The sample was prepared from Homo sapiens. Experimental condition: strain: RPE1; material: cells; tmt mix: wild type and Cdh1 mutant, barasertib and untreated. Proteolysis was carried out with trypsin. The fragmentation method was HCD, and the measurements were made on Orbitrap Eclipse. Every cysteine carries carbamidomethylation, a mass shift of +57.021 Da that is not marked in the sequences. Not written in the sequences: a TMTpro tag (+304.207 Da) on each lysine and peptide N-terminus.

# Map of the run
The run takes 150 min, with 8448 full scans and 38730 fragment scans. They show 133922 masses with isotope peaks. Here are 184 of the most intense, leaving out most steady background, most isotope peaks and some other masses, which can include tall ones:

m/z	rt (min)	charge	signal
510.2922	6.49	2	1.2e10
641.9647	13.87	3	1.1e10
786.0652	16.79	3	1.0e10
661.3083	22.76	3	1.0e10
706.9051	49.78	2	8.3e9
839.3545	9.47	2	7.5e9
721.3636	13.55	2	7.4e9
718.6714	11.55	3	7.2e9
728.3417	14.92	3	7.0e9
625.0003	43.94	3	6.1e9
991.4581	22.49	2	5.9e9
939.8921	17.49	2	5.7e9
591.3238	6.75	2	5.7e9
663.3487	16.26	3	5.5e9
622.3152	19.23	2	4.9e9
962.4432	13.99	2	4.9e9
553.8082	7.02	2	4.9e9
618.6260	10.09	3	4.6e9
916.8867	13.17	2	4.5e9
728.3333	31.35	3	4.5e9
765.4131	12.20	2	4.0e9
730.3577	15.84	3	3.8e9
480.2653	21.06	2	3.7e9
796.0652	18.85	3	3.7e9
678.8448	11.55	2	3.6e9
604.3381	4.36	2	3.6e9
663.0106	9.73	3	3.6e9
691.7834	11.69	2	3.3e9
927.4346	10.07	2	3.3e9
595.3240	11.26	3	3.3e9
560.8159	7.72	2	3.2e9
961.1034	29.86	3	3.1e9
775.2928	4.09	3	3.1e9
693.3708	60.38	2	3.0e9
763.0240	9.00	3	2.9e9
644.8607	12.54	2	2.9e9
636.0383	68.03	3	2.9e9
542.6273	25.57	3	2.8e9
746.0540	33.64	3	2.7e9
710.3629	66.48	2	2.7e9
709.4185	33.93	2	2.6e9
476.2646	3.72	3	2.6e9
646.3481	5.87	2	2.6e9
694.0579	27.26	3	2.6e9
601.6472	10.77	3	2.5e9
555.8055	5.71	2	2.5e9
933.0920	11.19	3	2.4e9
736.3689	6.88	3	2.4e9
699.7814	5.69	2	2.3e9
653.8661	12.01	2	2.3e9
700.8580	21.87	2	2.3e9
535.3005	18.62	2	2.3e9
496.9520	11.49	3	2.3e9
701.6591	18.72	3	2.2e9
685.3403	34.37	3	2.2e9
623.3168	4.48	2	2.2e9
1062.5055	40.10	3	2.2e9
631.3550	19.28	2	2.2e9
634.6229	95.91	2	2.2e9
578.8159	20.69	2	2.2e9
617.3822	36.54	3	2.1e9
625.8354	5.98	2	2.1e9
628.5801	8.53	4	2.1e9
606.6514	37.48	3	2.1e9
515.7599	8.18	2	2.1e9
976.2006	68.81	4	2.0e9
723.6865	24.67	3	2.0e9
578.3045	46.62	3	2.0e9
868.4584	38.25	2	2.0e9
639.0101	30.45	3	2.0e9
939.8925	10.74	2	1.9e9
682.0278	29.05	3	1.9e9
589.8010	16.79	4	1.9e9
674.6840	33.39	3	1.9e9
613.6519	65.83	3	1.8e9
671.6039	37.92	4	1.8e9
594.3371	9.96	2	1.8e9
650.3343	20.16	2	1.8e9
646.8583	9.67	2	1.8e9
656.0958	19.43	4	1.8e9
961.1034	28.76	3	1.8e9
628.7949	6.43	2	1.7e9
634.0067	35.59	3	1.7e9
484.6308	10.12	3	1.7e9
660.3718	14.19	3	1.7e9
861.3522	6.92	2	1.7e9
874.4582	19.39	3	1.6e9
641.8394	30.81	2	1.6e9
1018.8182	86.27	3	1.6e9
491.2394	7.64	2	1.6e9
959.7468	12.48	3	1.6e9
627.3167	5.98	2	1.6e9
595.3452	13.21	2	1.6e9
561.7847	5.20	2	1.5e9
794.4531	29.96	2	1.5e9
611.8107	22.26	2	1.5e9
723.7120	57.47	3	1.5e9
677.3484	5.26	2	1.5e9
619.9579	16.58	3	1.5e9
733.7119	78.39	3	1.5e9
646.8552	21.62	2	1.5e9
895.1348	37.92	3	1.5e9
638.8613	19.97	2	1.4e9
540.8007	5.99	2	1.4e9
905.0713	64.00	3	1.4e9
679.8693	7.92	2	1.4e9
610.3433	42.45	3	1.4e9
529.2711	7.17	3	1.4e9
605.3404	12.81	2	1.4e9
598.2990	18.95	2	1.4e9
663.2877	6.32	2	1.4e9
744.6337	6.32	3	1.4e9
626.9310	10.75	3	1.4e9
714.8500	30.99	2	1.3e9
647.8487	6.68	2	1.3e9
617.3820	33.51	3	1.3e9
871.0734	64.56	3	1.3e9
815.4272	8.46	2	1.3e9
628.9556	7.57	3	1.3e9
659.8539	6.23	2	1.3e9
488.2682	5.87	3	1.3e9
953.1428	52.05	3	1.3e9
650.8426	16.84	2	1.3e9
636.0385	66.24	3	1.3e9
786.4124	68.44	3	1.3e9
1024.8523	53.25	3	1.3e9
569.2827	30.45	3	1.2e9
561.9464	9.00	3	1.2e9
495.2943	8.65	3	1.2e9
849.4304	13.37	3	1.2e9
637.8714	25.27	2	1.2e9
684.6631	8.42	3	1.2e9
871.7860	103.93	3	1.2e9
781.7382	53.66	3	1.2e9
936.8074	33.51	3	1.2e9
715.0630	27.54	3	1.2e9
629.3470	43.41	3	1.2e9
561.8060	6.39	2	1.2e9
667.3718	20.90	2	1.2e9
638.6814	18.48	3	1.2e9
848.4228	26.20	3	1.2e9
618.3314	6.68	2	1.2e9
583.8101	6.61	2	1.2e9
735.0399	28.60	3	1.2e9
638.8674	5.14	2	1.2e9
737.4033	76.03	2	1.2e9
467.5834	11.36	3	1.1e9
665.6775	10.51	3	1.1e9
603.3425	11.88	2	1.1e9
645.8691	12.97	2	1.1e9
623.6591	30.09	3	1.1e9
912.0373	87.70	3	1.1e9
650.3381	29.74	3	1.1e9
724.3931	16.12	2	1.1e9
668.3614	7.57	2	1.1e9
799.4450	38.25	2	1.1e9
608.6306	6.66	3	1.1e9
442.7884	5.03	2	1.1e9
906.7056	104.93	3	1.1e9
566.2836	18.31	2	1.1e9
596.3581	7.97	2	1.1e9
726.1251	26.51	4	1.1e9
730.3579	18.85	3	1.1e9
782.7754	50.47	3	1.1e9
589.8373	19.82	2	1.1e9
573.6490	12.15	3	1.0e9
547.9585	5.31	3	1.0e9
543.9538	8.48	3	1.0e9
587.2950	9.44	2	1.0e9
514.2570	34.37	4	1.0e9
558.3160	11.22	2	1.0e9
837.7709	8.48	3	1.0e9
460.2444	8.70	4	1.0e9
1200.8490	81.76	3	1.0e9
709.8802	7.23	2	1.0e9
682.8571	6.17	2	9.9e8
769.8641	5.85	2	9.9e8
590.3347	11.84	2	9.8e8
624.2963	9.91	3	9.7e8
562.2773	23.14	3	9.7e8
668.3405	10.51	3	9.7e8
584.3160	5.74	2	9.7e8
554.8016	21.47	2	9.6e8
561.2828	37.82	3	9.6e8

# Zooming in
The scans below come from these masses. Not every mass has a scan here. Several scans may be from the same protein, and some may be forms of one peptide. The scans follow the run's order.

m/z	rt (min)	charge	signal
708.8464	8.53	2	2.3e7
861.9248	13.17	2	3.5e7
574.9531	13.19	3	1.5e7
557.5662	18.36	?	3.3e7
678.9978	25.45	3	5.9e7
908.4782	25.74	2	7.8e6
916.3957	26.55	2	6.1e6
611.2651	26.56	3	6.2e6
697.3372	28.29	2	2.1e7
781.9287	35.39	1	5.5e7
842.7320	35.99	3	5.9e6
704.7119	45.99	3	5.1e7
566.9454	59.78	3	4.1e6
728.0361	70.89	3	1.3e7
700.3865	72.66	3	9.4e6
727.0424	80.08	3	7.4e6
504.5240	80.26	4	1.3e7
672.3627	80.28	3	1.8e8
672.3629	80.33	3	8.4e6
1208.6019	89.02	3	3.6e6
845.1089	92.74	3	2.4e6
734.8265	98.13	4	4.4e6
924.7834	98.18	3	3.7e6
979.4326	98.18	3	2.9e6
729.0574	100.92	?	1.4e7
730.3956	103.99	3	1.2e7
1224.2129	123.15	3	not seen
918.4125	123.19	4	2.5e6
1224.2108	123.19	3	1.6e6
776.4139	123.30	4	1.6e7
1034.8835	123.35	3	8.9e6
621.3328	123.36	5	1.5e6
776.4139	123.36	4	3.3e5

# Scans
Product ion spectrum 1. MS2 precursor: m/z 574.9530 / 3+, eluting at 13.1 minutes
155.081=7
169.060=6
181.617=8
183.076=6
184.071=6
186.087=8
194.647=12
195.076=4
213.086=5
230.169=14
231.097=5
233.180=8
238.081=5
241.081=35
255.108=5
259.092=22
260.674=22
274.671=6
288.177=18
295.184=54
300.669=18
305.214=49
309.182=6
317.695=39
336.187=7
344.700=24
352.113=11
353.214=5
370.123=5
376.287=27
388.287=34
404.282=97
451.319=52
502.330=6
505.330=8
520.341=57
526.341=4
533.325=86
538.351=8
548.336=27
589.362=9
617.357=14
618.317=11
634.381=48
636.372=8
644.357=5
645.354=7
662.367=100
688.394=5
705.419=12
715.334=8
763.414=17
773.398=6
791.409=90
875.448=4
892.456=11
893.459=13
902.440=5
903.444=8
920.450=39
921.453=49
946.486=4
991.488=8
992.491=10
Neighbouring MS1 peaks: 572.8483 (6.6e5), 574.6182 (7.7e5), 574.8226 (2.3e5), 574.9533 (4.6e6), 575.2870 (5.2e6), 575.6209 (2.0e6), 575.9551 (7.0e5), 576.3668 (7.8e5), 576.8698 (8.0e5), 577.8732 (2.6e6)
Labelled peaks:
b3+: 662.367
b1+: 404.282
b4+: 791.409
b2+: 533.325
y2-H3PO4+: 520.341
y1+: 451.319
tag ion: 305.214
b5+: 920.450
y3-H3PO4++: 317.695
internal EE-H2O: 241.081
a1+: 376.287
y2-H3PO4++: 260.674
internal EE: 259.092
a4+: 763.414
y4-H3PO4+: 705.419
y2+: 618.317
a5+: 892.456
a2+: 505.330
internal AN: 186.087
y3-NH3+: 715.334
b6+: 991.488
b4-H2O+: 773.398
b5-H2O+: 902.440
b3-H2O+: 644.357
y4-H3PO4++: 353.214
internal EE-CO: 231.097
Matches:
1. VEEEEANS[+79.9663]K: 99%

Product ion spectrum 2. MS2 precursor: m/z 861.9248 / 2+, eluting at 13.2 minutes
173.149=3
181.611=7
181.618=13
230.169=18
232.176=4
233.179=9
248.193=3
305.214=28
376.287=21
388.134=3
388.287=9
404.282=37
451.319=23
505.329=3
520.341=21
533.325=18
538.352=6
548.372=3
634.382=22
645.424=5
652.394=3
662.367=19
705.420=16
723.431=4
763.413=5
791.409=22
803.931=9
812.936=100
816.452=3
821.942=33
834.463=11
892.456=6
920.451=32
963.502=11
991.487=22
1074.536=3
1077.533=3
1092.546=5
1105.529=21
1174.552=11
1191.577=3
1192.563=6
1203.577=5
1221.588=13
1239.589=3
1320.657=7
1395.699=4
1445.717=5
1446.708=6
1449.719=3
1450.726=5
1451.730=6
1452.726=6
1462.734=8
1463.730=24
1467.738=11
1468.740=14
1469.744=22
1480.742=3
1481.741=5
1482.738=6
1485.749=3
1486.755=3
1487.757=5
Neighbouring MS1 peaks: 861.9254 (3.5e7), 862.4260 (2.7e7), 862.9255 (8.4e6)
The same neutral mass as scan 1, at another charge and at about the same time. Recurring here: that scan's b1+, b2+, b3+, b4+, b5+, b6+ and y1+.
Labelled peaks:
precursor-H3PO4++: 812.936
b1+: 404.282
b5+: 920.451
tag ion: 305.214
y1+: 451.319
b4+: 791.409
b6+: 991.487
b7+: 1105.529
a1+: 376.287
y2-H3PO4+: 520.341
b3+: 662.367
b2+: 533.325
y4-H3PO4+: 705.420
y8-H3PO4+: 1221.588
y6-H3PO4+: 963.502
b8-H3PO4+: 1174.552
y5-H3PO4+: 834.463
a5+: 892.456
a4+: 763.413
y7-H3PO4+: 1092.546
a2+: 505.329
internal EEE: 388.134
a7+: 1077.533
Matches:
1. VEEEEANS[+79.9663]K: 99%

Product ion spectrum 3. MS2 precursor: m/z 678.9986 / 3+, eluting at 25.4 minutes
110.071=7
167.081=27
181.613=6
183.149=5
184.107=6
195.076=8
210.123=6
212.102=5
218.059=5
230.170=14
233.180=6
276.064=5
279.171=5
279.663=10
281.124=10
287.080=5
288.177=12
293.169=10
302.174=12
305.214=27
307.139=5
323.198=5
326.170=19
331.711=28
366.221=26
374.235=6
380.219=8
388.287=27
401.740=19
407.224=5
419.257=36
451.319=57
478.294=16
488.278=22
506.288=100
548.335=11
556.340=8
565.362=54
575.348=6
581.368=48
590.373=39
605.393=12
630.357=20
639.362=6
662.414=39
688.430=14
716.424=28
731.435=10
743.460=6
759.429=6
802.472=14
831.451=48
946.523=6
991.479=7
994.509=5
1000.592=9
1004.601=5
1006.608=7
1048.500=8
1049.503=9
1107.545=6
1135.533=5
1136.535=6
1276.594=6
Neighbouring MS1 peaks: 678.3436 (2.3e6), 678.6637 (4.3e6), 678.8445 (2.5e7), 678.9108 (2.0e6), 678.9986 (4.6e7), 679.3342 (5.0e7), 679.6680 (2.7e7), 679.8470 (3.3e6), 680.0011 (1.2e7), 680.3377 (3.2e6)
Labelled peaks:
b2+: 506.288
y1+: 451.319
y2+: 565.362
b5+: 831.451
y3+: 662.414
b1+: 419.257
y3++: 331.711
b4+: 716.424
tag ion: 305.214
y4-H3PO4++: 366.221
b2-H2O+: 488.278
internal PLD: 326.170
y5-H3PO4++: 401.740
a2+: 478.294
a4+: 688.430
y5-H3PO4+: 802.472
y2-NH3+: 548.335
y4-H3PO4+: 731.435
b7+ isotope: 1049.503
b7+: 1048.500
b6+: 991.479
y7-H3PO4+: 946.523
a8+: 1107.545
a3+: 575.348
b8+ isotope: 1136.535
internal PN-CO: 184.107
y3-NH3++: 323.198
b8+: 1135.533
internal PN: 212.102
internal CG: 218.059
internal DC: 276.064
Matches:
1. NSPLDCGSAS[+79.9663]PNK: 99%

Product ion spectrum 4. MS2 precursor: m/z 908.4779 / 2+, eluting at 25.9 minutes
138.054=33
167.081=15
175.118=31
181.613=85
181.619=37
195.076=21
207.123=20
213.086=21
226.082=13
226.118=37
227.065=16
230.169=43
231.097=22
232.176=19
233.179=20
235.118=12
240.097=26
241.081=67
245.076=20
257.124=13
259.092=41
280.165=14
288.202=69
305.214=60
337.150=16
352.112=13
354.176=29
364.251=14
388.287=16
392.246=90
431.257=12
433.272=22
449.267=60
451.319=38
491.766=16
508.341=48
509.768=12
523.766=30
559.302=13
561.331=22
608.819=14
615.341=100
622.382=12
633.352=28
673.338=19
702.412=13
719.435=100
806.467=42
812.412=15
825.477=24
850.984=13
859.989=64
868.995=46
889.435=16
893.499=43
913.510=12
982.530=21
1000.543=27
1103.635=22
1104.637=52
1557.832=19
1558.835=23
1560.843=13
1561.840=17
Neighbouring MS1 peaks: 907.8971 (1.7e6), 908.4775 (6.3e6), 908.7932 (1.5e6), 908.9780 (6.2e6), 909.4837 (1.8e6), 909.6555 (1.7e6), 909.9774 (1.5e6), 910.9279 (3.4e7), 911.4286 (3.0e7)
Labelled peaks:
b4-H3PO4+: 615.341
y4+: 719.435
b1+: 392.246
b2+: 449.267
tag ion: 305.214
y2+: 508.341
y6+: 893.499
y5+: 806.467
y1+: 451.319
b6-H3PO4+: 825.477
y8+: 1103.635
a1+: 364.251
y4-NH3+: 702.412
b2-H2O+: 431.257
y3+: 622.382
Matches:
1. SGPS[+79.9663]PLSSPNGK: 99%

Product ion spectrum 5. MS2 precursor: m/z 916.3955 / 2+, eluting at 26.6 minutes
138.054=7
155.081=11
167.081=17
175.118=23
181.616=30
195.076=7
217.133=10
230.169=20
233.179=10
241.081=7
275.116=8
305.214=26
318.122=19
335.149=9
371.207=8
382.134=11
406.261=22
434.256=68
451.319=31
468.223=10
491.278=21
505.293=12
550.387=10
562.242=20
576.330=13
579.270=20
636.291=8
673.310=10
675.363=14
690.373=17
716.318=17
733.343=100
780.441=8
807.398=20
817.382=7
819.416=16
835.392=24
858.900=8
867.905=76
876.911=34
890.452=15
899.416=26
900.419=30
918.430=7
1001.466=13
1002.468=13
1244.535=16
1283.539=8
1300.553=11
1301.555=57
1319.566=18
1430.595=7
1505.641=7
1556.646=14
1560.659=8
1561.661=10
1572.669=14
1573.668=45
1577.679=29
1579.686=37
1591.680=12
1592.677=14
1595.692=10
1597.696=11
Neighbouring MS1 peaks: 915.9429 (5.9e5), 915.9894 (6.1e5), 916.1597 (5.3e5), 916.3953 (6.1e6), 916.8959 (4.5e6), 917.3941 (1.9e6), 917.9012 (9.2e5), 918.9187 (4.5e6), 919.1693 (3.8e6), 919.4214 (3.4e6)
Labelled peaks:
y6+: 733.343
b1+: 434.256
tag ion: 305.214
y8-H3PO4+: 899.416
b5+: 835.392
y1+: 175.118
a1+: 406.261
b2+: 491.278
y4-NH3+: 562.242
y4+: 579.270
a5+: 807.398
y2-NH3+: 318.122
y6-NH3+: 716.318
b4+: 675.363
b7-H3PO4+: 1001.466
b7-H3PO4+ isotope: 1002.468
y12-H3PO4+: 1300.553
y2+: 335.149
y5+: 636.291
b5-H2O+: 817.382
Matches:
1. EGPSCPS[+79.9663]PGPFCR: 99%

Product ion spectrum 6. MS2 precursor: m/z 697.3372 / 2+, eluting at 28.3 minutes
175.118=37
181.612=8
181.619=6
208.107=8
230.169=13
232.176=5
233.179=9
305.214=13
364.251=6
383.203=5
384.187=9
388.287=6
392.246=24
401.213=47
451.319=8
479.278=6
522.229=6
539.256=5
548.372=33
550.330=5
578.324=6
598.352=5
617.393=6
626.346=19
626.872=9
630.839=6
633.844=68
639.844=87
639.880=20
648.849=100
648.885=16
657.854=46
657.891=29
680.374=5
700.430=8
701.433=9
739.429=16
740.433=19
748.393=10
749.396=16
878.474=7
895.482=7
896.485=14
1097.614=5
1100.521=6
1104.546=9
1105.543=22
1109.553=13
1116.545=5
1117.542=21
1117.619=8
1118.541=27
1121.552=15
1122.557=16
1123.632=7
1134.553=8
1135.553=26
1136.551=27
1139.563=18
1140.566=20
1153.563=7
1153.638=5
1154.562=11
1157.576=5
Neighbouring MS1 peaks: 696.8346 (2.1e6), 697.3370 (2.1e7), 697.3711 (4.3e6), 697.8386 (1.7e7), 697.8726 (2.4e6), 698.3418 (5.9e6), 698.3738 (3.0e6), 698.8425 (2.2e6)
Labelled peaks:
y3+: 401.213
y1+: 175.118
b1+: 392.246
b3+: 626.346
b4+: 739.429
tag ion: 305.214
y3-NH3+: 384.187
b6-H3PO4+: 895.482
b2+: 479.278
a1+: 364.251
y3-H2O+: 383.203
a3+: 598.352
Matches:
1. SSFLSS[+79.9663]PER: 90%
2. SSFLS[+79.9663]SPER: 5%

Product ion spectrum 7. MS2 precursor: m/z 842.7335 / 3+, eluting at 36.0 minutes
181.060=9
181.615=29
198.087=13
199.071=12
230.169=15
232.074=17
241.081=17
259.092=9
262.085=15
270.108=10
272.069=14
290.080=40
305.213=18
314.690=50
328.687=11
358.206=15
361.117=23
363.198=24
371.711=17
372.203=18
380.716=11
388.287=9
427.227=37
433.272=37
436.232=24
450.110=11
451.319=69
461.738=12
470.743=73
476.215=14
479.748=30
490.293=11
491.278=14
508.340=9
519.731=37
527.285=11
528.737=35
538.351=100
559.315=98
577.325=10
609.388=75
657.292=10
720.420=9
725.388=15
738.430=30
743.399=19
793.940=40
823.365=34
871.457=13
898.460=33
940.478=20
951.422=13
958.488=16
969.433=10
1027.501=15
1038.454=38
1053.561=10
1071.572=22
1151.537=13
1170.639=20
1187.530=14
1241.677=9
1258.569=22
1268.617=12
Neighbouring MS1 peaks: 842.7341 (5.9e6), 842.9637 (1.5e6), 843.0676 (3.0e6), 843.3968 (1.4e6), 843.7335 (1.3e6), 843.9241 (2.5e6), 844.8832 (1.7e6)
Labelled peaks:
y2+: 538.351
b3-H3PO4+: 559.315
y3+: 609.388
y1+: 451.319
internal CE: 290.080
b7-H2O+: 1038.454
b1+: 433.272
b5-H2O+: 823.365
y5+: 898.460
y4+: 738.430
internal ACE: 361.117
b8-H3PO4+: 1071.572
y8+: 1258.569
b9-H3PO4+: 1170.639
b5-H3PO4+: 743.399
tag ion: 305.213
internal AC: 232.074
b7-H3PO4+: 958.488
y6+: 1027.501
internal CE-CO: 262.085
internal CE-H2O: 272.069
y7+: 1187.530
b6-H2O+: 951.422
b6-H3PO4+: 871.457
b8-H2O+: 1151.537
b9+: 1268.617
b2+: 490.293
internal CEC: 450.110
b6+: 969.433
b3+: 657.292
b10-H3PO4+: 1241.677
y4-H2O+: 720.420
Matches:
1. QGS[+79.9663]PSQSLVACECEASK: 99%

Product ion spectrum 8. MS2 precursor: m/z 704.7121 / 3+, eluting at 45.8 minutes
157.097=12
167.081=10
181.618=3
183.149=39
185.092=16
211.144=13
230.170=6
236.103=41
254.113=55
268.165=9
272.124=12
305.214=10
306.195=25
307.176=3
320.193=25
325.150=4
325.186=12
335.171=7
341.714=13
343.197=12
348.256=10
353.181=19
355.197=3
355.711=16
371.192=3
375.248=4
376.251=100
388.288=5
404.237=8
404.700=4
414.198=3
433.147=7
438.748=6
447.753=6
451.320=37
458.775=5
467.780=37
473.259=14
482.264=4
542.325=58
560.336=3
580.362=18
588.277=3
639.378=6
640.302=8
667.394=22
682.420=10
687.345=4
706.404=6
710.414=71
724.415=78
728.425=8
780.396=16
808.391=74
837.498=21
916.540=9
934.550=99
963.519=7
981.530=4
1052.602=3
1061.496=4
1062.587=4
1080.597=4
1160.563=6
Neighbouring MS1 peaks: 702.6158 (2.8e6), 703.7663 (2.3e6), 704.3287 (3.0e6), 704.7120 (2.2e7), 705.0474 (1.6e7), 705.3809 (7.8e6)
Labelled peaks:
b1+: 376.251
y6+: 934.550
y4+: 724.415
b5+: 808.391
b5-H3PO4+: 710.414
b3-H3PO4+: 542.325
internal PSS-H2O: 254.113
internal PL-CO: 183.149
y1+: 451.320
y6++: 467.780
y3+: 667.394
y5+: 837.498
internal PAPS: 353.181
y2+: 580.362
a5+: 780.396
internal PS: 185.092
internal PL: 211.144
internal PS-CO: 157.097
internal PSS: 272.124
tag ion: 305.214
a1+: 348.256
internal PS-H2O: 167.081
internal PLG: 268.165
y6-H2O+: 916.540
b3+: 640.302
internal PS[+79.9663]PA: 433.147
y4-H2O+: 706.404
b4-H3PO4+: 639.378
b9-H2O+: 1160.563
y6-H2O++: 458.775
b9-H3PO4+: 1080.597
b8-H3PO4+: 981.530
b8-H2O+: 1061.496
internal PSSV: 371.192
internal PLGS: 355.197
Matches:
1. APS[+79.9663]PAPSSVPLGSEK: 99%

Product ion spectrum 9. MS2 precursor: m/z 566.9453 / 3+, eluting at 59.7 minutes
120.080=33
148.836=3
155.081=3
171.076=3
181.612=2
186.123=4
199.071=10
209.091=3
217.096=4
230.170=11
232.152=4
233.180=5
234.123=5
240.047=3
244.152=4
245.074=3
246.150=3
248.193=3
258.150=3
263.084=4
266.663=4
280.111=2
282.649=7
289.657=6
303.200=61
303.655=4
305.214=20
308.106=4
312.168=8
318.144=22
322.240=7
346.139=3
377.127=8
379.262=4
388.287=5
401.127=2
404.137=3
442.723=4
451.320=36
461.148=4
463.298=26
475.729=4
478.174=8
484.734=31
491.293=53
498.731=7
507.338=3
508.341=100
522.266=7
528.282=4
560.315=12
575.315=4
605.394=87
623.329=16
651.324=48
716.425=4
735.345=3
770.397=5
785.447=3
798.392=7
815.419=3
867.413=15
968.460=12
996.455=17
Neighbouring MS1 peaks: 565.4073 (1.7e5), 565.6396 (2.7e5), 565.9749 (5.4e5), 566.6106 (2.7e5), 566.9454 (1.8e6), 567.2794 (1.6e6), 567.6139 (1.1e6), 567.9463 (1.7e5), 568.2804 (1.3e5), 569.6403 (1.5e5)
Labelled peaks:
y2+: 508.341
y3+: 605.394
y3++: 303.200
b1+: 491.293
b2+: 651.324
y1+: 451.320
imm F: 120.080
a1+: 463.298
tag ion: 305.214
b5-H3PO4+: 996.455
a2+: 623.329
b4-H3PO4+: 867.413
b3+: 798.392
a3+: 770.397
y4-H2O+: 716.425
internal CF: 308.106
internal PG: 155.081
internal CF-CO: 280.111
Matches:
1. WCFS[+79.9663]EPGK: 99%

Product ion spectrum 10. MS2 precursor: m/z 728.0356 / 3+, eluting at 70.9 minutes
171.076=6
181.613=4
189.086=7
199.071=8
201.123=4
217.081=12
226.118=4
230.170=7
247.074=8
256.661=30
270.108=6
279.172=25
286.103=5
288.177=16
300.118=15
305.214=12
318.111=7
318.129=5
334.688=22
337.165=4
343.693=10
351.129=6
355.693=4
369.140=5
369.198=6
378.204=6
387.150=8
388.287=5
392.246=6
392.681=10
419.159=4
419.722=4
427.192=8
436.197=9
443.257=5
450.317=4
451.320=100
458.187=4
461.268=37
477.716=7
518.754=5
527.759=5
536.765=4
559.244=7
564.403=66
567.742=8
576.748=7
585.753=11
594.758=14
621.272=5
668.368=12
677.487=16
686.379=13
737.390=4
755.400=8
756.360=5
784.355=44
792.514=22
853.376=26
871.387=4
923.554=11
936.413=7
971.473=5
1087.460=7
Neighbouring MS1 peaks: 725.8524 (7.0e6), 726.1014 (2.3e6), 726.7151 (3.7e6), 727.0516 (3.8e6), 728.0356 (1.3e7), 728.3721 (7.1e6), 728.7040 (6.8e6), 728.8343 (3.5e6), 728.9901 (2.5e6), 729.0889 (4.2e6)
Labelled peaks:
y1+: 451.320
y2+: 564.403
b4+: 784.355
b2-H3PO4+: 461.268
b5-H2O+: 853.376
y4+: 792.514
y3+: 677.487
internal TDT-H2O: 300.118
b4-H3PO4+: 686.379
internal TD: 217.081
tag ion: 305.214
y5+: 923.554
internal MD: 247.074
internal TD-H2O: 199.071
b2+: 559.244
internal AMD: 318.111
b7+: 1087.460
internal ST: 189.086
b1+: 392.246
internal ST-H2O: 171.076
internal TDT: 318.129
a4+: 756.360
internal DTAM: 419.159
b5+: 871.387
internal PQ: 226.118
Matches:
1. SS[+79.9663]PQSTDTAMDLLK: 98%

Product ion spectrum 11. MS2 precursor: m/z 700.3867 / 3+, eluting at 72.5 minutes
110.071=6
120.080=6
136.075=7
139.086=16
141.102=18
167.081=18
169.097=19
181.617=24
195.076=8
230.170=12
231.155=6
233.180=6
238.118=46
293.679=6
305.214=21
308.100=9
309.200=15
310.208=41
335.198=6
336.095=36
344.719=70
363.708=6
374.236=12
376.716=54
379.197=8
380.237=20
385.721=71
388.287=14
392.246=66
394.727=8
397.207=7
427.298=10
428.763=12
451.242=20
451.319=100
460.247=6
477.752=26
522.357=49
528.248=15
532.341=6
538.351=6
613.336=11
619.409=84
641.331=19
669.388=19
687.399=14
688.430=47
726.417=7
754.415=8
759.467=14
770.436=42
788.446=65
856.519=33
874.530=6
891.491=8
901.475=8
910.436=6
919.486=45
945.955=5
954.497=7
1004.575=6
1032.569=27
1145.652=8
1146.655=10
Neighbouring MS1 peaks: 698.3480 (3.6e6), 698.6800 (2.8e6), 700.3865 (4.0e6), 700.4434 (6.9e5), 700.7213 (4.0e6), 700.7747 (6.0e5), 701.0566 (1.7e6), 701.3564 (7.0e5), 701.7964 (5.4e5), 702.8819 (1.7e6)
Labelled peaks:
y1+: 451.319
y3+: 619.409
y4-H3PO4++: 344.719
b1+: 392.246
b5+: 788.446
y2+: 522.357
y4-H3PO4+: 688.430
b6+: 919.486
b5-H2O+: 770.436
y3++: 310.208
internal PAS[+79.9663]: 336.095
y6-H3PO4+: 856.519
b7+: 1032.569
y6++: 477.752
tag ion: 305.214
y5-H3PO4++: 380.237
internal PPTTML: 641.331
b4-H2O+: 669.388
internal PA: 169.097
internal PA-CO: 141.102
internal PPTTM: 528.248
b4+: 687.399
y5-H3PO4+: 759.467
y6-H3PO4++: 428.763
b8+ isotope: 1146.655
b8+: 1145.652
b6-H2O+: 901.475
a6+: 891.491
y6+: 954.497
internal PPTT: 397.207
a7+: 1004.575
Matches:
1. SPPTTMLLPAS[+79.9663]PAK: 99%

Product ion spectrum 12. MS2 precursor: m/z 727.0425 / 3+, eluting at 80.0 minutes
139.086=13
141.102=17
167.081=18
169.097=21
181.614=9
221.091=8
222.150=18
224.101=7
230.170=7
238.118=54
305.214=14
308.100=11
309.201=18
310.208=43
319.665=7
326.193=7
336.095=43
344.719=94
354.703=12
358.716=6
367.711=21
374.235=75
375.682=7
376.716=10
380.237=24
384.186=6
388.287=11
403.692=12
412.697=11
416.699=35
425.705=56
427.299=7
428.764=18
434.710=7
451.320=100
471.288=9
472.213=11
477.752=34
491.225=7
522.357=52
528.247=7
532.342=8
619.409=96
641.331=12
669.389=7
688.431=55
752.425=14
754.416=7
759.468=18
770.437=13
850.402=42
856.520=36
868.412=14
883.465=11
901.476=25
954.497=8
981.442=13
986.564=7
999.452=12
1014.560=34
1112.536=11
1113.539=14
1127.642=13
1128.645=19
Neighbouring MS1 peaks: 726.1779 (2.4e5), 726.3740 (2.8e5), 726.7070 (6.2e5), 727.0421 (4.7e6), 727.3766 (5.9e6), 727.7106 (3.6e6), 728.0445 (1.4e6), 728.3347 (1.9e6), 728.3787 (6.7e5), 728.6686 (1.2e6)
Against scan 11, this peptide measures about 79.97 Da heavier. Shared peaks include that scan's y1+, y2+, y3+, y3++, y6+ and y6++. Shifted by that mass: that scan's b1+ to 472.213, b5+ to 868.412, b6+ to 999.452, b7+ to 1112.536.
Labelled peaks:
y1+: 451.320
y3+: 619.409
y4-H3PO4++: 344.719
y4-H3PO4+: 688.431
y2+: 522.357
y3++: 310.208
internal PAS[+79.9663]: 336.095
b5-H2O+: 850.402
y6-H3PO4+: 856.520
y6++: 477.752
b7-H3PO4+: 1014.560
b6-H3PO4+: 901.476
y5-H3PO4++: 380.237
internal PA: 169.097
y6-H3PO4++: 428.764
y5-H3PO4+: 759.468
internal PA-CO: 141.102
b5+: 868.412
b7+ isotope: 1113.539
tag ion: 305.214
b6-H2O+: 981.442
b5-H3PO4+: 770.437
b8-H3PO4+: 1127.642
internal PPTTML: 641.331
b6+: 999.452
b7+: 1112.536
b1+: 472.213
b2-H3PO4+: 471.288
y6+: 954.497
internal PPTTM: 528.247
b4-H3PO4+: 669.389
Matches:
1. S[+79.9663]PPTTMLLPAS[+79.9663]PAK: 99%

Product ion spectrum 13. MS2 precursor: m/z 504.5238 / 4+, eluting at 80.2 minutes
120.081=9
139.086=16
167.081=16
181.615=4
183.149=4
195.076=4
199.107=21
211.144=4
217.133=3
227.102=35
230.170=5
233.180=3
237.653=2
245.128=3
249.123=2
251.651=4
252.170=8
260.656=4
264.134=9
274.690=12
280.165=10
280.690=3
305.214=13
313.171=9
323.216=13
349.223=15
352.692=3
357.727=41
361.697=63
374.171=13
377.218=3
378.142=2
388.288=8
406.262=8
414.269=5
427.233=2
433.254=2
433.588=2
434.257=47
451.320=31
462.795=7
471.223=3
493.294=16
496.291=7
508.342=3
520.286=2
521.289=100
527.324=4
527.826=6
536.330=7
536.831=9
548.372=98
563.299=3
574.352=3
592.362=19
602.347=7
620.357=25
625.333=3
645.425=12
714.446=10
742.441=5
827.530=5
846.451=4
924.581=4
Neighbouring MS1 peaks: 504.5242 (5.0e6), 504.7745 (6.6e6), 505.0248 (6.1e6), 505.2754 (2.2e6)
Labelled peaks:
b2+: 521.289
y2+: 548.372
b1+: 434.257
y4-H3PO4++: 357.727
internal PE: 227.102
y1+: 451.320
b3+: 620.357
internal PE-CO: 199.107
a3+: 592.362
a2+: 493.294
tag ion: 305.214
internal PEF: 374.171
y3++: 323.216
y3+: 645.425
y2++: 274.690
y4-H3PO4+: 714.446
imm F: 120.081
y7-H3PO4++ isotope: 536.831
a1+: 406.262
y7-H3PO4++: 536.330
y6-H3PO4++: 462.795
b3-H2O+: 602.347
y5-H3PO4+: 827.530
y5-H3PO4++: 414.269
b5+: 846.451
internal PL-CO: 183.149
internal PL: 211.144
y6-H3PO4+: 924.581
internal FP-CO: 217.133
internal PEFP: 471.223
internal FP: 245.128
internal PLS[+79.9663]: 378.142
Matches:
1. ESVPEFPLS[+79.9663]PPK: 99%

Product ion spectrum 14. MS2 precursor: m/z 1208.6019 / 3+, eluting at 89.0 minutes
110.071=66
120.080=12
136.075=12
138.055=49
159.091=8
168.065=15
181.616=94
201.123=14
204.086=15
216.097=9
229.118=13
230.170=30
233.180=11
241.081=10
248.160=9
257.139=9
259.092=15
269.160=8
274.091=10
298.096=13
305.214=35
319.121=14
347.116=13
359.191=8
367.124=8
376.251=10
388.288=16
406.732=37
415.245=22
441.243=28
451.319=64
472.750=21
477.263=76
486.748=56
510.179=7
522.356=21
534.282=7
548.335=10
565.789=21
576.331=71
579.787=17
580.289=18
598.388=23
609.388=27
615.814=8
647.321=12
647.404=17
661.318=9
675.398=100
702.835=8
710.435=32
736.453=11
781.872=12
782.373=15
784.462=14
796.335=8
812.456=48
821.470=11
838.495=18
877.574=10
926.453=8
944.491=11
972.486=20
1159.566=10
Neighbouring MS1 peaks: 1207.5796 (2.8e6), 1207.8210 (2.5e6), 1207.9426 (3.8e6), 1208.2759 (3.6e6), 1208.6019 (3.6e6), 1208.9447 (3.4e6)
Labelled peaks:
b4+: 675.398
b2+: 477.263
b3+: 576.331
imm H: 110.071
y1+: 451.319
b6++: 486.748
b5+: 812.456
b5++: 406.732
tag ion: 305.214
y4+: 710.435
y3+: 609.388
y2+: 522.356
b6+: 972.486
y5+: 838.495
b7++ isotope: 580.289
a4+: 647.404
b7++: 579.787
b11-H2O++ isotope: 782.373
a5+: 784.462
internal TV: 201.123
internal CW-CO: 319.121
internal CW: 347.116
internal HC: 298.096
internal N[+0.9840]I: 229.118
imm F: 120.080
imm Y: 136.075
b11-H2O++: 781.872
y5-NH3+: 821.470
a6+: 944.491
a3+: 548.335
b8++: 661.318
b9-H2O++: 702.835
imm W: 159.091
internal CWY: 510.179
Matches:
1. GDVVHCWYTGTLQDGTVFDTN[+0.9840]IQTSAK as its M+1 isotope: 50%
2. GDVVHCWYTGTLQ[+0.9840]DGTVFDTNIQTSAK as its M+1 isotope: 35%
3. GDVVHCWYTGTLQDGTVFDTNIQTSAK as its M+2 isotope: 5%

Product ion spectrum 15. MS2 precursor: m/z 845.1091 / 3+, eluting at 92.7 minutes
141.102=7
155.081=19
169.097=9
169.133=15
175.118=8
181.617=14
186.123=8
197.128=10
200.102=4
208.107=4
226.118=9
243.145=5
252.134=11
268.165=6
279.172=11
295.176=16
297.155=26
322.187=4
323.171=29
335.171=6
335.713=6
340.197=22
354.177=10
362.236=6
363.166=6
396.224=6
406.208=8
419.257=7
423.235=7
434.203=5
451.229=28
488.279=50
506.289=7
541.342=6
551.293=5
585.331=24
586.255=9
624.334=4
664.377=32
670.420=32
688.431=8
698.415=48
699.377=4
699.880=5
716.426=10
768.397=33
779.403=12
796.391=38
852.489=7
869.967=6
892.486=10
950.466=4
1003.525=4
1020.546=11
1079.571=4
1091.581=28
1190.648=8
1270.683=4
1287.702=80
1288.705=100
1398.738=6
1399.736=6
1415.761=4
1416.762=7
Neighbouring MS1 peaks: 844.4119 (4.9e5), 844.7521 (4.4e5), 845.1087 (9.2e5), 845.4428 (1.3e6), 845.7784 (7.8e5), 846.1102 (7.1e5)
Labelled peaks:
y11+ isotope: 1288.705
y11+: 1287.702
b3-H3PO4+: 488.279
b5-H3PO4+: 698.415
b5+: 796.391
a5+: 768.397
y5+: 664.377
internal PGPA: 323.171
internal PGPAQ: 451.229
y9+: 1091.581
internal PAQ: 297.155
b4-H3PO4+: 585.331
internal PG: 155.081
internal PV-CO: 169.133
y6+: 779.403
internal PGP: 252.134
y8+: 1020.546
internal PV: 197.128
y7+: 892.486
internal GPAQ: 354.177
b3+: 586.255
internal PA: 169.097
internal QP: 226.118
y1+: 175.118
y10+: 1190.648
y3-NH3+: 406.208
y3+: 423.235
b2+: 419.257
b7-H3PO4+: 852.489
y12+ isotope: 1416.762
internal PA-CO: 141.102
y12-NH3+ isotope: 1399.736
y12-NH3+: 1398.738
internal LPG: 268.165
internal AQPV: 396.224
b1+: 362.236
y12-H2O++ isotope: 699.880
y4+: 551.293
internal AQ: 200.102
y2+: 322.187
y11-NH3+: 1270.683
y12+: 1415.761
internal PVAQLD: 624.334
y8-NH3+: 1003.525
b7+: 950.466
y12-H2O++: 699.377
Matches:
1. GGS[+79.9663]PLPGPAQPVAQLDLQTFR: 99%

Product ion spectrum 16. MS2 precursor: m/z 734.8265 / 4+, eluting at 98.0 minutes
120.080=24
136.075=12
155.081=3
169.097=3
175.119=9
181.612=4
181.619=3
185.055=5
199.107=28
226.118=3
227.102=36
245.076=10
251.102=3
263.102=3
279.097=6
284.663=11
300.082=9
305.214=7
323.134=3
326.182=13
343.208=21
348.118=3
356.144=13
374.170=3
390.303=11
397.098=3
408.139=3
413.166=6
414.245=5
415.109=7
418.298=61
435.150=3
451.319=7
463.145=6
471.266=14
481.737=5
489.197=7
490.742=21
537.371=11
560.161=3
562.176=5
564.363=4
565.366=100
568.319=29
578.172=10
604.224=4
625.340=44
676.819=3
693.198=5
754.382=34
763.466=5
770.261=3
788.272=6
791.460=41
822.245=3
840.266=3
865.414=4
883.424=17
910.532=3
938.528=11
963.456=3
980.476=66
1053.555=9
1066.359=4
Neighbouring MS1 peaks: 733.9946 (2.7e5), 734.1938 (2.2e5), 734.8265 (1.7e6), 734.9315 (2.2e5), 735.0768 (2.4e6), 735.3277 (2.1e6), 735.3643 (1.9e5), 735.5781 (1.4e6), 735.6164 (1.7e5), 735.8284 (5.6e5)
Labelled peaks:
b2+: 565.366
y10+: 980.476
b1+: 418.298
y7+: 625.340
b4+: 791.460
internal PE: 227.102
y8+: 754.382
y6+: 568.319
internal PE-CO: 199.107
imm F: 120.080
y3+: 343.208
y10++: 490.742
y9+: 883.424
y5+: 471.266
y3-NH3+: 326.182
internal PEE: 356.144
imm Y: 136.075
y6++: 284.663
b5+: 938.528
a2+: 537.371
a1+: 390.303
internal DE: 245.076
b6+: 1053.555
y1+: 175.119
tag ion: 305.214
internal PEFD: 489.197
internal PEEG: 413.166
internal DY: 279.097
y4+: 414.245
y10-H2O++: 481.737
a4+: 763.466
y9-H2O+: 865.414
internal PEFDD: 604.224
internal PGA: 226.118
internal FPE: 374.170
internal DY-CO: 251.102
a5+: 910.532
internal FD: 263.102
internal AP: 169.097
internal GP: 155.081
internal YDE: 408.139
y10-NH3+: 963.456
Matches:
1. LFPEFDDS[+79.9663]DYDEVPEEGPGAPAR: 90%
2. LFPEFDDSDY[+79.9663]DEVPEEGPGAPAR: 5%

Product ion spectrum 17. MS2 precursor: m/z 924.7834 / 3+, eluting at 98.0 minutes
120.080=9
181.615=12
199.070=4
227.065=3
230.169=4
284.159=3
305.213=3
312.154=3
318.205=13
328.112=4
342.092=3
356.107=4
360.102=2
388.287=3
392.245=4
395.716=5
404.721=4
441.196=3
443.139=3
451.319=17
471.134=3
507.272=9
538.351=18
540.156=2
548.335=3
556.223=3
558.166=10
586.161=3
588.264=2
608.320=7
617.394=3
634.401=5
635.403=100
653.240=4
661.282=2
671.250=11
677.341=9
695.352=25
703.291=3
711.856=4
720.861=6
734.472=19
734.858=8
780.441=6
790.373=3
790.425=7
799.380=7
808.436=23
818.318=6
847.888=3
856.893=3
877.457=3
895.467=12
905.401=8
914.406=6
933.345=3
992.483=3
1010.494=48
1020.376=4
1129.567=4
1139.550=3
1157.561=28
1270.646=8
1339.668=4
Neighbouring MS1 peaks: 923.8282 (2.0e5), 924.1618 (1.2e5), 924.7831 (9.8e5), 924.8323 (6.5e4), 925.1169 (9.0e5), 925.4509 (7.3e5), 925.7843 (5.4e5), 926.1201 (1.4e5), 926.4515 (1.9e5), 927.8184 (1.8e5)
Labelled peaks:
y3+: 635.403
b7+: 1010.494
b8+: 1157.561
b4+: 695.352
b5+: 808.436
y4+: 734.472
y2+: 538.351
y1+: 451.319
y3++: 318.205
b6+: 895.467
b2+: 507.272
b4-H2O+: 677.341
imm F: 120.080
b9+: 1270.646
b3+: 608.320
b5-H2O+: 790.425
y11-H2O++: 799.380
a5+: 780.441
a8+: 1129.567
b10-H3PO4+: 1339.668
b1+: 392.245
b7-H2O+: 992.483
internal EDD-H2O: 342.092
y3-H2O+: 617.394
internal VPS: 284.159
tag ion: 305.213
b8-H2O+: 1139.550
b6-H2O+: 877.457
internal EDD: 360.102
Matches:
1. SDTSISDFLS[+79.9663]EEDDIVPSK: 99%

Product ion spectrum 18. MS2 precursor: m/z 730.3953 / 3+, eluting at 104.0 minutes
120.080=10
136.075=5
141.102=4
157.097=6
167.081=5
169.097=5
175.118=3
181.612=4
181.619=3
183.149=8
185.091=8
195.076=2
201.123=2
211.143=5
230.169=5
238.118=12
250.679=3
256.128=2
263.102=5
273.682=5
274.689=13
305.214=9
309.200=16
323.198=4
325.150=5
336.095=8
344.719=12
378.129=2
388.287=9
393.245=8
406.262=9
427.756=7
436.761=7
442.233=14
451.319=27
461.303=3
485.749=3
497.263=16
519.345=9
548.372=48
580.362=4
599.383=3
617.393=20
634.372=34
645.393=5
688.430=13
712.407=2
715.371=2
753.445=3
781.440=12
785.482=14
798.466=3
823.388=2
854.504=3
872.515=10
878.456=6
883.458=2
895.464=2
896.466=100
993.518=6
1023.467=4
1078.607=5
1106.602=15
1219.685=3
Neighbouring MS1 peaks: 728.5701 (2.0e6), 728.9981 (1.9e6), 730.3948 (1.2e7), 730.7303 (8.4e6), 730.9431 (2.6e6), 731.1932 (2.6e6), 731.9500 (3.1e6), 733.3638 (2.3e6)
Labelled peaks:
b5+: 896.466
y2+: 548.372
b3+: 634.372
y1+: 451.319
y3-H3PO4+: 617.393
y3-H3PO4++: 309.200
b7+: 1106.602
y5-H3PO4+: 785.482
y5++: 442.233
y2++: 274.689
y4-H3PO4+: 688.430
b4+: 781.440
internal SPA-H2O: 238.118
y4-H3PO4++: 344.719
imm F: 120.080
y6-H3PO4+: 872.515
tag ion: 305.214
b1+: 406.262
b2+: 519.345
y5-H3PO4++: 393.245
internal PL-CO: 183.149
internal SP: 185.091
internal PAS[+79.9663]: 336.095
y6-H3PO4++: 436.761
b5-H2O+: 878.456
internal SP-CO: 157.097
b6+: 993.518
a7+: 1078.607
internal SP-H2O: 167.081
internal DF: 263.102
internal PL: 211.143
internal PA: 169.097
internal PA-CO: 141.102
b8+: 1219.685
y6++: 485.749
a4+: 753.445
y5+: 883.458
internal LS: 201.123
internal SPA: 256.128
internal DFD: 378.129
y3+: 715.371
Matches:
1. TLDFDPLLSPAS[+79.9663]PK: 99%

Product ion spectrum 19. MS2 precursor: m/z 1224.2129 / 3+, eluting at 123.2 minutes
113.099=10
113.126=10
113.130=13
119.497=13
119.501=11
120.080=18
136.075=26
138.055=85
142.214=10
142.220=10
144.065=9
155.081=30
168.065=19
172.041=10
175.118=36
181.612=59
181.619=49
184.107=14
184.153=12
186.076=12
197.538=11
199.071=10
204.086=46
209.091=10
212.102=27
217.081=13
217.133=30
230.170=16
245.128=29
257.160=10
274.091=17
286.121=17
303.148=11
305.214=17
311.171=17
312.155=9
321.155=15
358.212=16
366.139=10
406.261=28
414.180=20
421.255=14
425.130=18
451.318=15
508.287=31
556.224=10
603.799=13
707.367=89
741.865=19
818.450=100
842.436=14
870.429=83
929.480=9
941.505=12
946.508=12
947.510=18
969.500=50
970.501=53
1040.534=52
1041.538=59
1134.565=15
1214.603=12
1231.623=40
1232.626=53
Labelled peaks:
y7+: 818.450
b3+: 707.367
b4+: 870.429
b6+ isotope: 1041.538
b5+ isotope: 970.501
y11+ isotope: 1232.626
b6+: 1040.534
b5+: 969.500
y11+: 1231.623
y1+: 175.118
y4+: 508.287
b1+: 406.261
imm Y: 136.075
internal PGMQ: 414.180
imm F: 120.080
internal PGM: 286.121
tag ion: 305.214
internal PNV: 311.171
internal PFL: 358.212
y10+: 1134.565
y3+: 421.255
a4+: 842.436
y8+: 946.508
y11-NH3+: 1214.603
a5+: 941.505
y2-NH3+: 257.160
y8-NH3+: 929.480
Matches:
1. TWDYVAPFLES[+79.9663]EDEEDEPGMQPNVSFVR: 90%

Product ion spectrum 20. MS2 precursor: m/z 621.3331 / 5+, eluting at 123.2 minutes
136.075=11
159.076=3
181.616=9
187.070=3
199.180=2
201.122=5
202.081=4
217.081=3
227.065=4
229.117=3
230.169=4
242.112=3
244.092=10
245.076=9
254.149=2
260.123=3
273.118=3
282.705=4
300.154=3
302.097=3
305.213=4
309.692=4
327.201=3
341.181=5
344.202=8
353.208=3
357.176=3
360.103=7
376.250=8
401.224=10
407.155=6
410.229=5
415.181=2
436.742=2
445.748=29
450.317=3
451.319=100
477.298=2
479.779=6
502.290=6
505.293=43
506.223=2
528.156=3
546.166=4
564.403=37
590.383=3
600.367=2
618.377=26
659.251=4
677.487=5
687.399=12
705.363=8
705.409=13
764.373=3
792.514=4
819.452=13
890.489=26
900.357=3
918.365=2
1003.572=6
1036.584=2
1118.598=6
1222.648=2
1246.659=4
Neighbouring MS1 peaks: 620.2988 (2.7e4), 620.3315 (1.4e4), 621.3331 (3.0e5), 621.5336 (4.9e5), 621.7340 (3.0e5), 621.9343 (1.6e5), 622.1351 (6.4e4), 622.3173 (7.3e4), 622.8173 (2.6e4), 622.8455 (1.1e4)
Labelled peaks:
y1+: 451.319
b2+: 505.293
y2+: 564.403
b3+: 618.377
b6+: 890.489
b4+: 705.409
b5+: 819.452
b4-H2O+: 687.399
imm Y: 136.075
internal DQ: 244.092
internal ED: 245.076
b1+: 376.250
internal DED: 360.103
internal DQY: 407.155
b7+: 1003.572
b8+: 1118.598
y3+: 677.487
internal IS: 201.122
internal SN: 202.081
y4+: 792.514
b9+: 1246.659
y2++: 282.705
internal ED-H2O: 227.065
tag ion: 305.213
internal GED: 302.097
internal TGT-H2O: 242.112
internal GE: 187.070
internal ID: 229.117
internal TGT: 260.123
internal IDQ: 357.176
a3+: 590.383
internal AID: 300.154
internal TG: 159.076
internal ED-CO: 217.081
internal SNA: 273.118
a2+: 477.298
y8+: 1222.648
internal IGED: 415.181
b3-H2O+: 600.367
y6+: 1036.584
internal DQYV: 506.223
Matches:
1. AEISNAIDQYVTGTIGEDEDLIK: 99%

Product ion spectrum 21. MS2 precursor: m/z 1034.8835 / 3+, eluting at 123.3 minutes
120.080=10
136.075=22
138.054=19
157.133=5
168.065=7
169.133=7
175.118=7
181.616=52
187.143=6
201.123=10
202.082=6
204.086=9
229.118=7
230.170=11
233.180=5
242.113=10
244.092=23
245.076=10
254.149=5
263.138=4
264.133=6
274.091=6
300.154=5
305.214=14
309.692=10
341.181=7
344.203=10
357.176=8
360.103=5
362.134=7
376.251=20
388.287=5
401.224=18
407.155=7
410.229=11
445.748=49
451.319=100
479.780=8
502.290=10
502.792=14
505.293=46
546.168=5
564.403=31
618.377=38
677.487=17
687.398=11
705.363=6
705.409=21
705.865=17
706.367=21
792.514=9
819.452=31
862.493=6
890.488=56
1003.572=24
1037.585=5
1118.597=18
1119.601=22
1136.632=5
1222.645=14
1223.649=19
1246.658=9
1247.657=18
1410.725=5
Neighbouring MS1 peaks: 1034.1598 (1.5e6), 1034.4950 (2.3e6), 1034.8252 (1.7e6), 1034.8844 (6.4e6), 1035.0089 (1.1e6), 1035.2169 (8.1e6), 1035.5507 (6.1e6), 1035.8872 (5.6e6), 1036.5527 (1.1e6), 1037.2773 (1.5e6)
Same neutral mass as scan 20, in a different charge state and at about the same time. Recurring here: scan 20's b7+, b8+, b9+, y1+, y2+, y3+, y4+ and y8+.
Labelled peaks:
y1+: 451.319
b6+: 890.488
b2+: 505.293
b3+: 618.377
y2+: 564.403
b5+: 819.452
b7+: 1003.572
internal DQ: 244.092
b8+ isotope: 1119.601
imm Y: 136.075
b4+: 705.409
b1+: 376.251
y8+ isotope: 1223.649
b8+: 1118.597
y3+: 677.487
y8+: 1222.645
tag ion: 305.214
b4-H2O+: 687.398
internal ED: 245.076
internal IS: 201.123
b9+: 1246.658
y4+: 792.514
internal IDQ: 357.176
internal ID: 229.118
internal DQY: 407.155
internal SN: 202.082
a6+: 862.493
internal AID: 300.154
internal DED: 360.103
internal YV: 263.138
Matches:
1. AEISNAIDQYVTGTIGEDEDLIK: 99%

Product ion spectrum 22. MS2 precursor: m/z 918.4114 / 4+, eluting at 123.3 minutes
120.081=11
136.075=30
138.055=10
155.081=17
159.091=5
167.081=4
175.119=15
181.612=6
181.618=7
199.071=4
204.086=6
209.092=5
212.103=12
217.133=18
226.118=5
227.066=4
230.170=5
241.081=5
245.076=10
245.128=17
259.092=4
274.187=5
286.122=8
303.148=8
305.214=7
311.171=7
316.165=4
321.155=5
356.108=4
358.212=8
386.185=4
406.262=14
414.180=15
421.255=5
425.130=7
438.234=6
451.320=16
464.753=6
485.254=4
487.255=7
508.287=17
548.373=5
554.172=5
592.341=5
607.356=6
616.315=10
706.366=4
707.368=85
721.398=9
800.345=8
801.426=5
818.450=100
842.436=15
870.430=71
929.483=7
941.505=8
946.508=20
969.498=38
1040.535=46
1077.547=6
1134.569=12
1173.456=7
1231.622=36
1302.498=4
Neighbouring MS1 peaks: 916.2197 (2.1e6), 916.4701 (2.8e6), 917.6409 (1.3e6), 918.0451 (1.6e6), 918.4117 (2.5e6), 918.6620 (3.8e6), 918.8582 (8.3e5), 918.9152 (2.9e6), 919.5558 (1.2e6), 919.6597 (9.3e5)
The same neutral mass as scan 19, in a different charge state and at about the same time. Shared peaks include scan 19's b6+, y1+, y3+, y4+, y7+, y8+, y10+ and y11+.
Labelled peaks:
y7+: 818.450
b3+: 707.368
b4+: 870.430
b6+: 1040.535
b5+: 969.498
y11+: 1231.622
imm Y: 136.075
y8+: 946.508
internal PF-CO: 217.133
y4+: 508.287
internal PF: 245.128
internal PG: 155.081
internal PGMQ: 414.180
a4+: 842.436
y1+: 175.119
b1+: 406.262
y10+: 1134.569
internal PN: 212.103
imm F: 120.081
internal ED: 245.076
y11++: 616.315
y6+: 721.398
internal PGM: 286.122
internal PFL: 358.212
a5+: 941.505
internal PNV: 311.171
y8-NH3+: 929.483
internal PFLE: 487.255
tag ion: 305.214
y5+: 607.356
y8-H2O++: 464.753
y9+: 1077.547
y7-NH3+: 801.426
b2+: 592.341
internal EE-H2O: 241.081
imm W: 159.091
y2+: 274.187
y3+: 421.255
internal QP: 226.118
internal ED-H2O: 227.066
internal EE: 259.092
internal APF: 316.165
Matches:
1. TWDYVAPFLES[+79.9663]EDEEDEPGMQPNVSFVR: 99%

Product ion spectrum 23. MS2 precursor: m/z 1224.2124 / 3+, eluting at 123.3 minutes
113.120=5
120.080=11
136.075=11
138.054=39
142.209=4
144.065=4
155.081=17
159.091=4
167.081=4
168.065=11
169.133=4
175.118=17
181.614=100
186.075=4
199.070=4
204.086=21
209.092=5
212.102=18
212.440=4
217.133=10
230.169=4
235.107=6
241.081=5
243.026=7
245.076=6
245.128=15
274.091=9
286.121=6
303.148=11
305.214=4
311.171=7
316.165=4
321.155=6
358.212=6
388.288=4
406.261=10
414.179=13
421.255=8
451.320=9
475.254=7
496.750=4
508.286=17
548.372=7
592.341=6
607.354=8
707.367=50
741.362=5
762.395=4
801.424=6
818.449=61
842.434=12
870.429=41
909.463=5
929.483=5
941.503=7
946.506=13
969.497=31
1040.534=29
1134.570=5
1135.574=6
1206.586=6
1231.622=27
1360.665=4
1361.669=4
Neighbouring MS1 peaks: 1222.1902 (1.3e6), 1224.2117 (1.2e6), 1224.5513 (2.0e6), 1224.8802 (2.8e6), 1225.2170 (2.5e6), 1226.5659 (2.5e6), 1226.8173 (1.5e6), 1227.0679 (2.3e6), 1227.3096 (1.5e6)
The same neutral mass as scan 22, in a different charge state and at about the same time. Recurring here: that scan's y1+, y3+, y4+, y5+, y7+, y8+, y10+ and y11+.
Labelled peaks:
y7+: 818.449
b3+: 707.367
b4+: 870.429
b5+: 969.497
b6+: 1040.534
y11+: 1231.622
internal PN: 212.102
y1+: 175.118
internal PG: 155.081
y4+: 508.286
internal PF: 245.128
y8+: 946.506
internal PGMQ: 414.179
a4+: 842.434
imm F: 120.080
imm Y: 136.075
b1+: 406.261
internal PF-CO: 217.133
y3+: 421.255
y5+: 607.354
a5+: 941.503
internal PNV: 311.171
internal SF: 235.107
internal ED: 245.076
b2+: 592.341
internal PGM: 286.121
y7-NH3+: 801.424
internal PFL: 358.212
y10+ isotope: 1135.574
y8-NH3+: 929.483
y10+: 1134.570
imm W: 159.091
y12+ isotope: 1361.669
tag ion: 305.214
y12+: 1360.665
internal APF: 316.165
Matches:
1. TWDYVAPFLES[+79.9663]EDEEDEPGMQPNVSFVR: 99%

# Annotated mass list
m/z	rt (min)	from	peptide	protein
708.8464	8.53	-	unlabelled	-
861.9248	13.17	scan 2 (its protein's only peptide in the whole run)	VEEEEANS[+79.9663]K	TMCO3 (rests on one peptide)
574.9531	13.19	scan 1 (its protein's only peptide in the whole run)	VEEEEANS[+79.9663]K	TMCO3 (rests on one peptide)
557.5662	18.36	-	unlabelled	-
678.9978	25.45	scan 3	NSPLDCGSAS[+79.9663]PNK	ANKRD17
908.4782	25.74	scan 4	SGPS[+79.9663]PLSSPNGK	ANKRD17
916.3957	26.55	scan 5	EGPSCPS[+79.9663]PGPFCR	C2CD3
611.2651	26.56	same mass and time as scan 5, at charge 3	EGPSCPS[+79.9663]PGPFCR	C2CD3
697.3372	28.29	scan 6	SSFLSS[+79.9663]PER (site uncertain)	C2CD3
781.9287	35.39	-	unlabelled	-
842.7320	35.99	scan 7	QGS[+79.9663]PSQSLVACECEASK	C2CD3
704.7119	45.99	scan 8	APS[+79.9663]PAPSSVPLGSEK	ANKRD17
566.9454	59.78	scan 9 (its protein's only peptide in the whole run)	WCFS[+79.9663]EPGK	SHROOM1 (rests on one peptide)
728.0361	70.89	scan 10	SS[+79.9663]PQSTDTAMDLLK	HMGXB4
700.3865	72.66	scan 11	SPPTTMLLPAS[+79.9663]PAK	HMGXB4
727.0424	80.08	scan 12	S[+79.9663]PPTTMLLPAS[+79.9663]PAK	HMGXB4
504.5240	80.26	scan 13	ESVPEFPLS[+79.9663]PPK	STMN1
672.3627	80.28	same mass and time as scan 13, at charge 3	ESVPEFPLS[+79.9663]PPK	STMN1
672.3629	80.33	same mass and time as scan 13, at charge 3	ESVPEFPLS[+79.9663]PPK	STMN1
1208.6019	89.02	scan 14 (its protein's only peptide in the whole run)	GDVVHCWYTGTLQDGTVFDTN[+0.9840]IQTSAK as its M+1 isotope (uncertain)	FKBP3 (rests on one peptide)
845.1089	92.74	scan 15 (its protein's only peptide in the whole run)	GGS[+79.9663]PLPGPAQPVAQLDLQTFR	CCNO (rests on one peptide)
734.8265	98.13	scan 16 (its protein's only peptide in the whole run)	LFPEFDDS[+79.9663]DYDEVPEEGPGAPAR (site uncertain)	ARAP1 (rests on one peptide)
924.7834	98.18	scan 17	SDTSISDFLS[+79.9663]EEDDIVPSK	C2CD3
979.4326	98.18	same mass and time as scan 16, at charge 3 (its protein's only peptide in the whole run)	LFPEFDDS[+79.9663]DYDEVPEEGPGAPAR (site uncertain)	ARAP1 (rests on one peptide)
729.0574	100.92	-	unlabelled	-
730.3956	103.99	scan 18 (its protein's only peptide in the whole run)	TLDFDPLLSPAS[+79.9663]PK	AKIRIN2 (rests on one peptide)
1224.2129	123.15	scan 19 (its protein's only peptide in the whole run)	TWDYVAPFLES[+79.9663]EDEEDEPGMQPNVSFVR	FBXW8 (rests on one peptide)
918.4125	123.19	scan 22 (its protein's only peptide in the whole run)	TWDYVAPFLES[+79.9663]EDEEDEPGMQPNVSFVR	FBXW8 (rests on one peptide)
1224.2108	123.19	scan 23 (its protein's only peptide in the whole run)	TWDYVAPFLES[+79.9663]EDEEDEPGMQPNVSFVR	FBXW8 (rests on one peptide)
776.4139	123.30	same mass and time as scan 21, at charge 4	AEISNAIDQYVTGTIGEDEDLIK	ATIC
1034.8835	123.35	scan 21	AEISNAIDQYVTGTIGEDEDLIK	ATIC
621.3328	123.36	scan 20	AEISNAIDQYVTGTIGEDEDLIK	ATIC
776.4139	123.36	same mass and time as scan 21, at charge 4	AEISNAIDQYVTGTIGEDEDLIK	ATIC

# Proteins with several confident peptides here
- Scans 3, 4 and 8: 3 peptides of Ankyrin repeat domain-containing protein 17 (ANKRD17, O75179). These scans cover residues 1693-1704, 2058-2070 and 2399-2413 of its 2603 residues.
- Scans 5, 6, 7 and 17: 4 peptides of C2 domain-containing protein 3 (C2CD3, Q4AC94). These scans cover residues 457-475, 2108-2120, 2127-2135 and 2144-2160 of its 2353 residues.
- Scans 10, 11 and 12: 2 peptides of HMG domain-containing protein 4 (HMGXB4, Q9UGU5). These scans cover residues 101-114 and 502-515 of its 601 residues.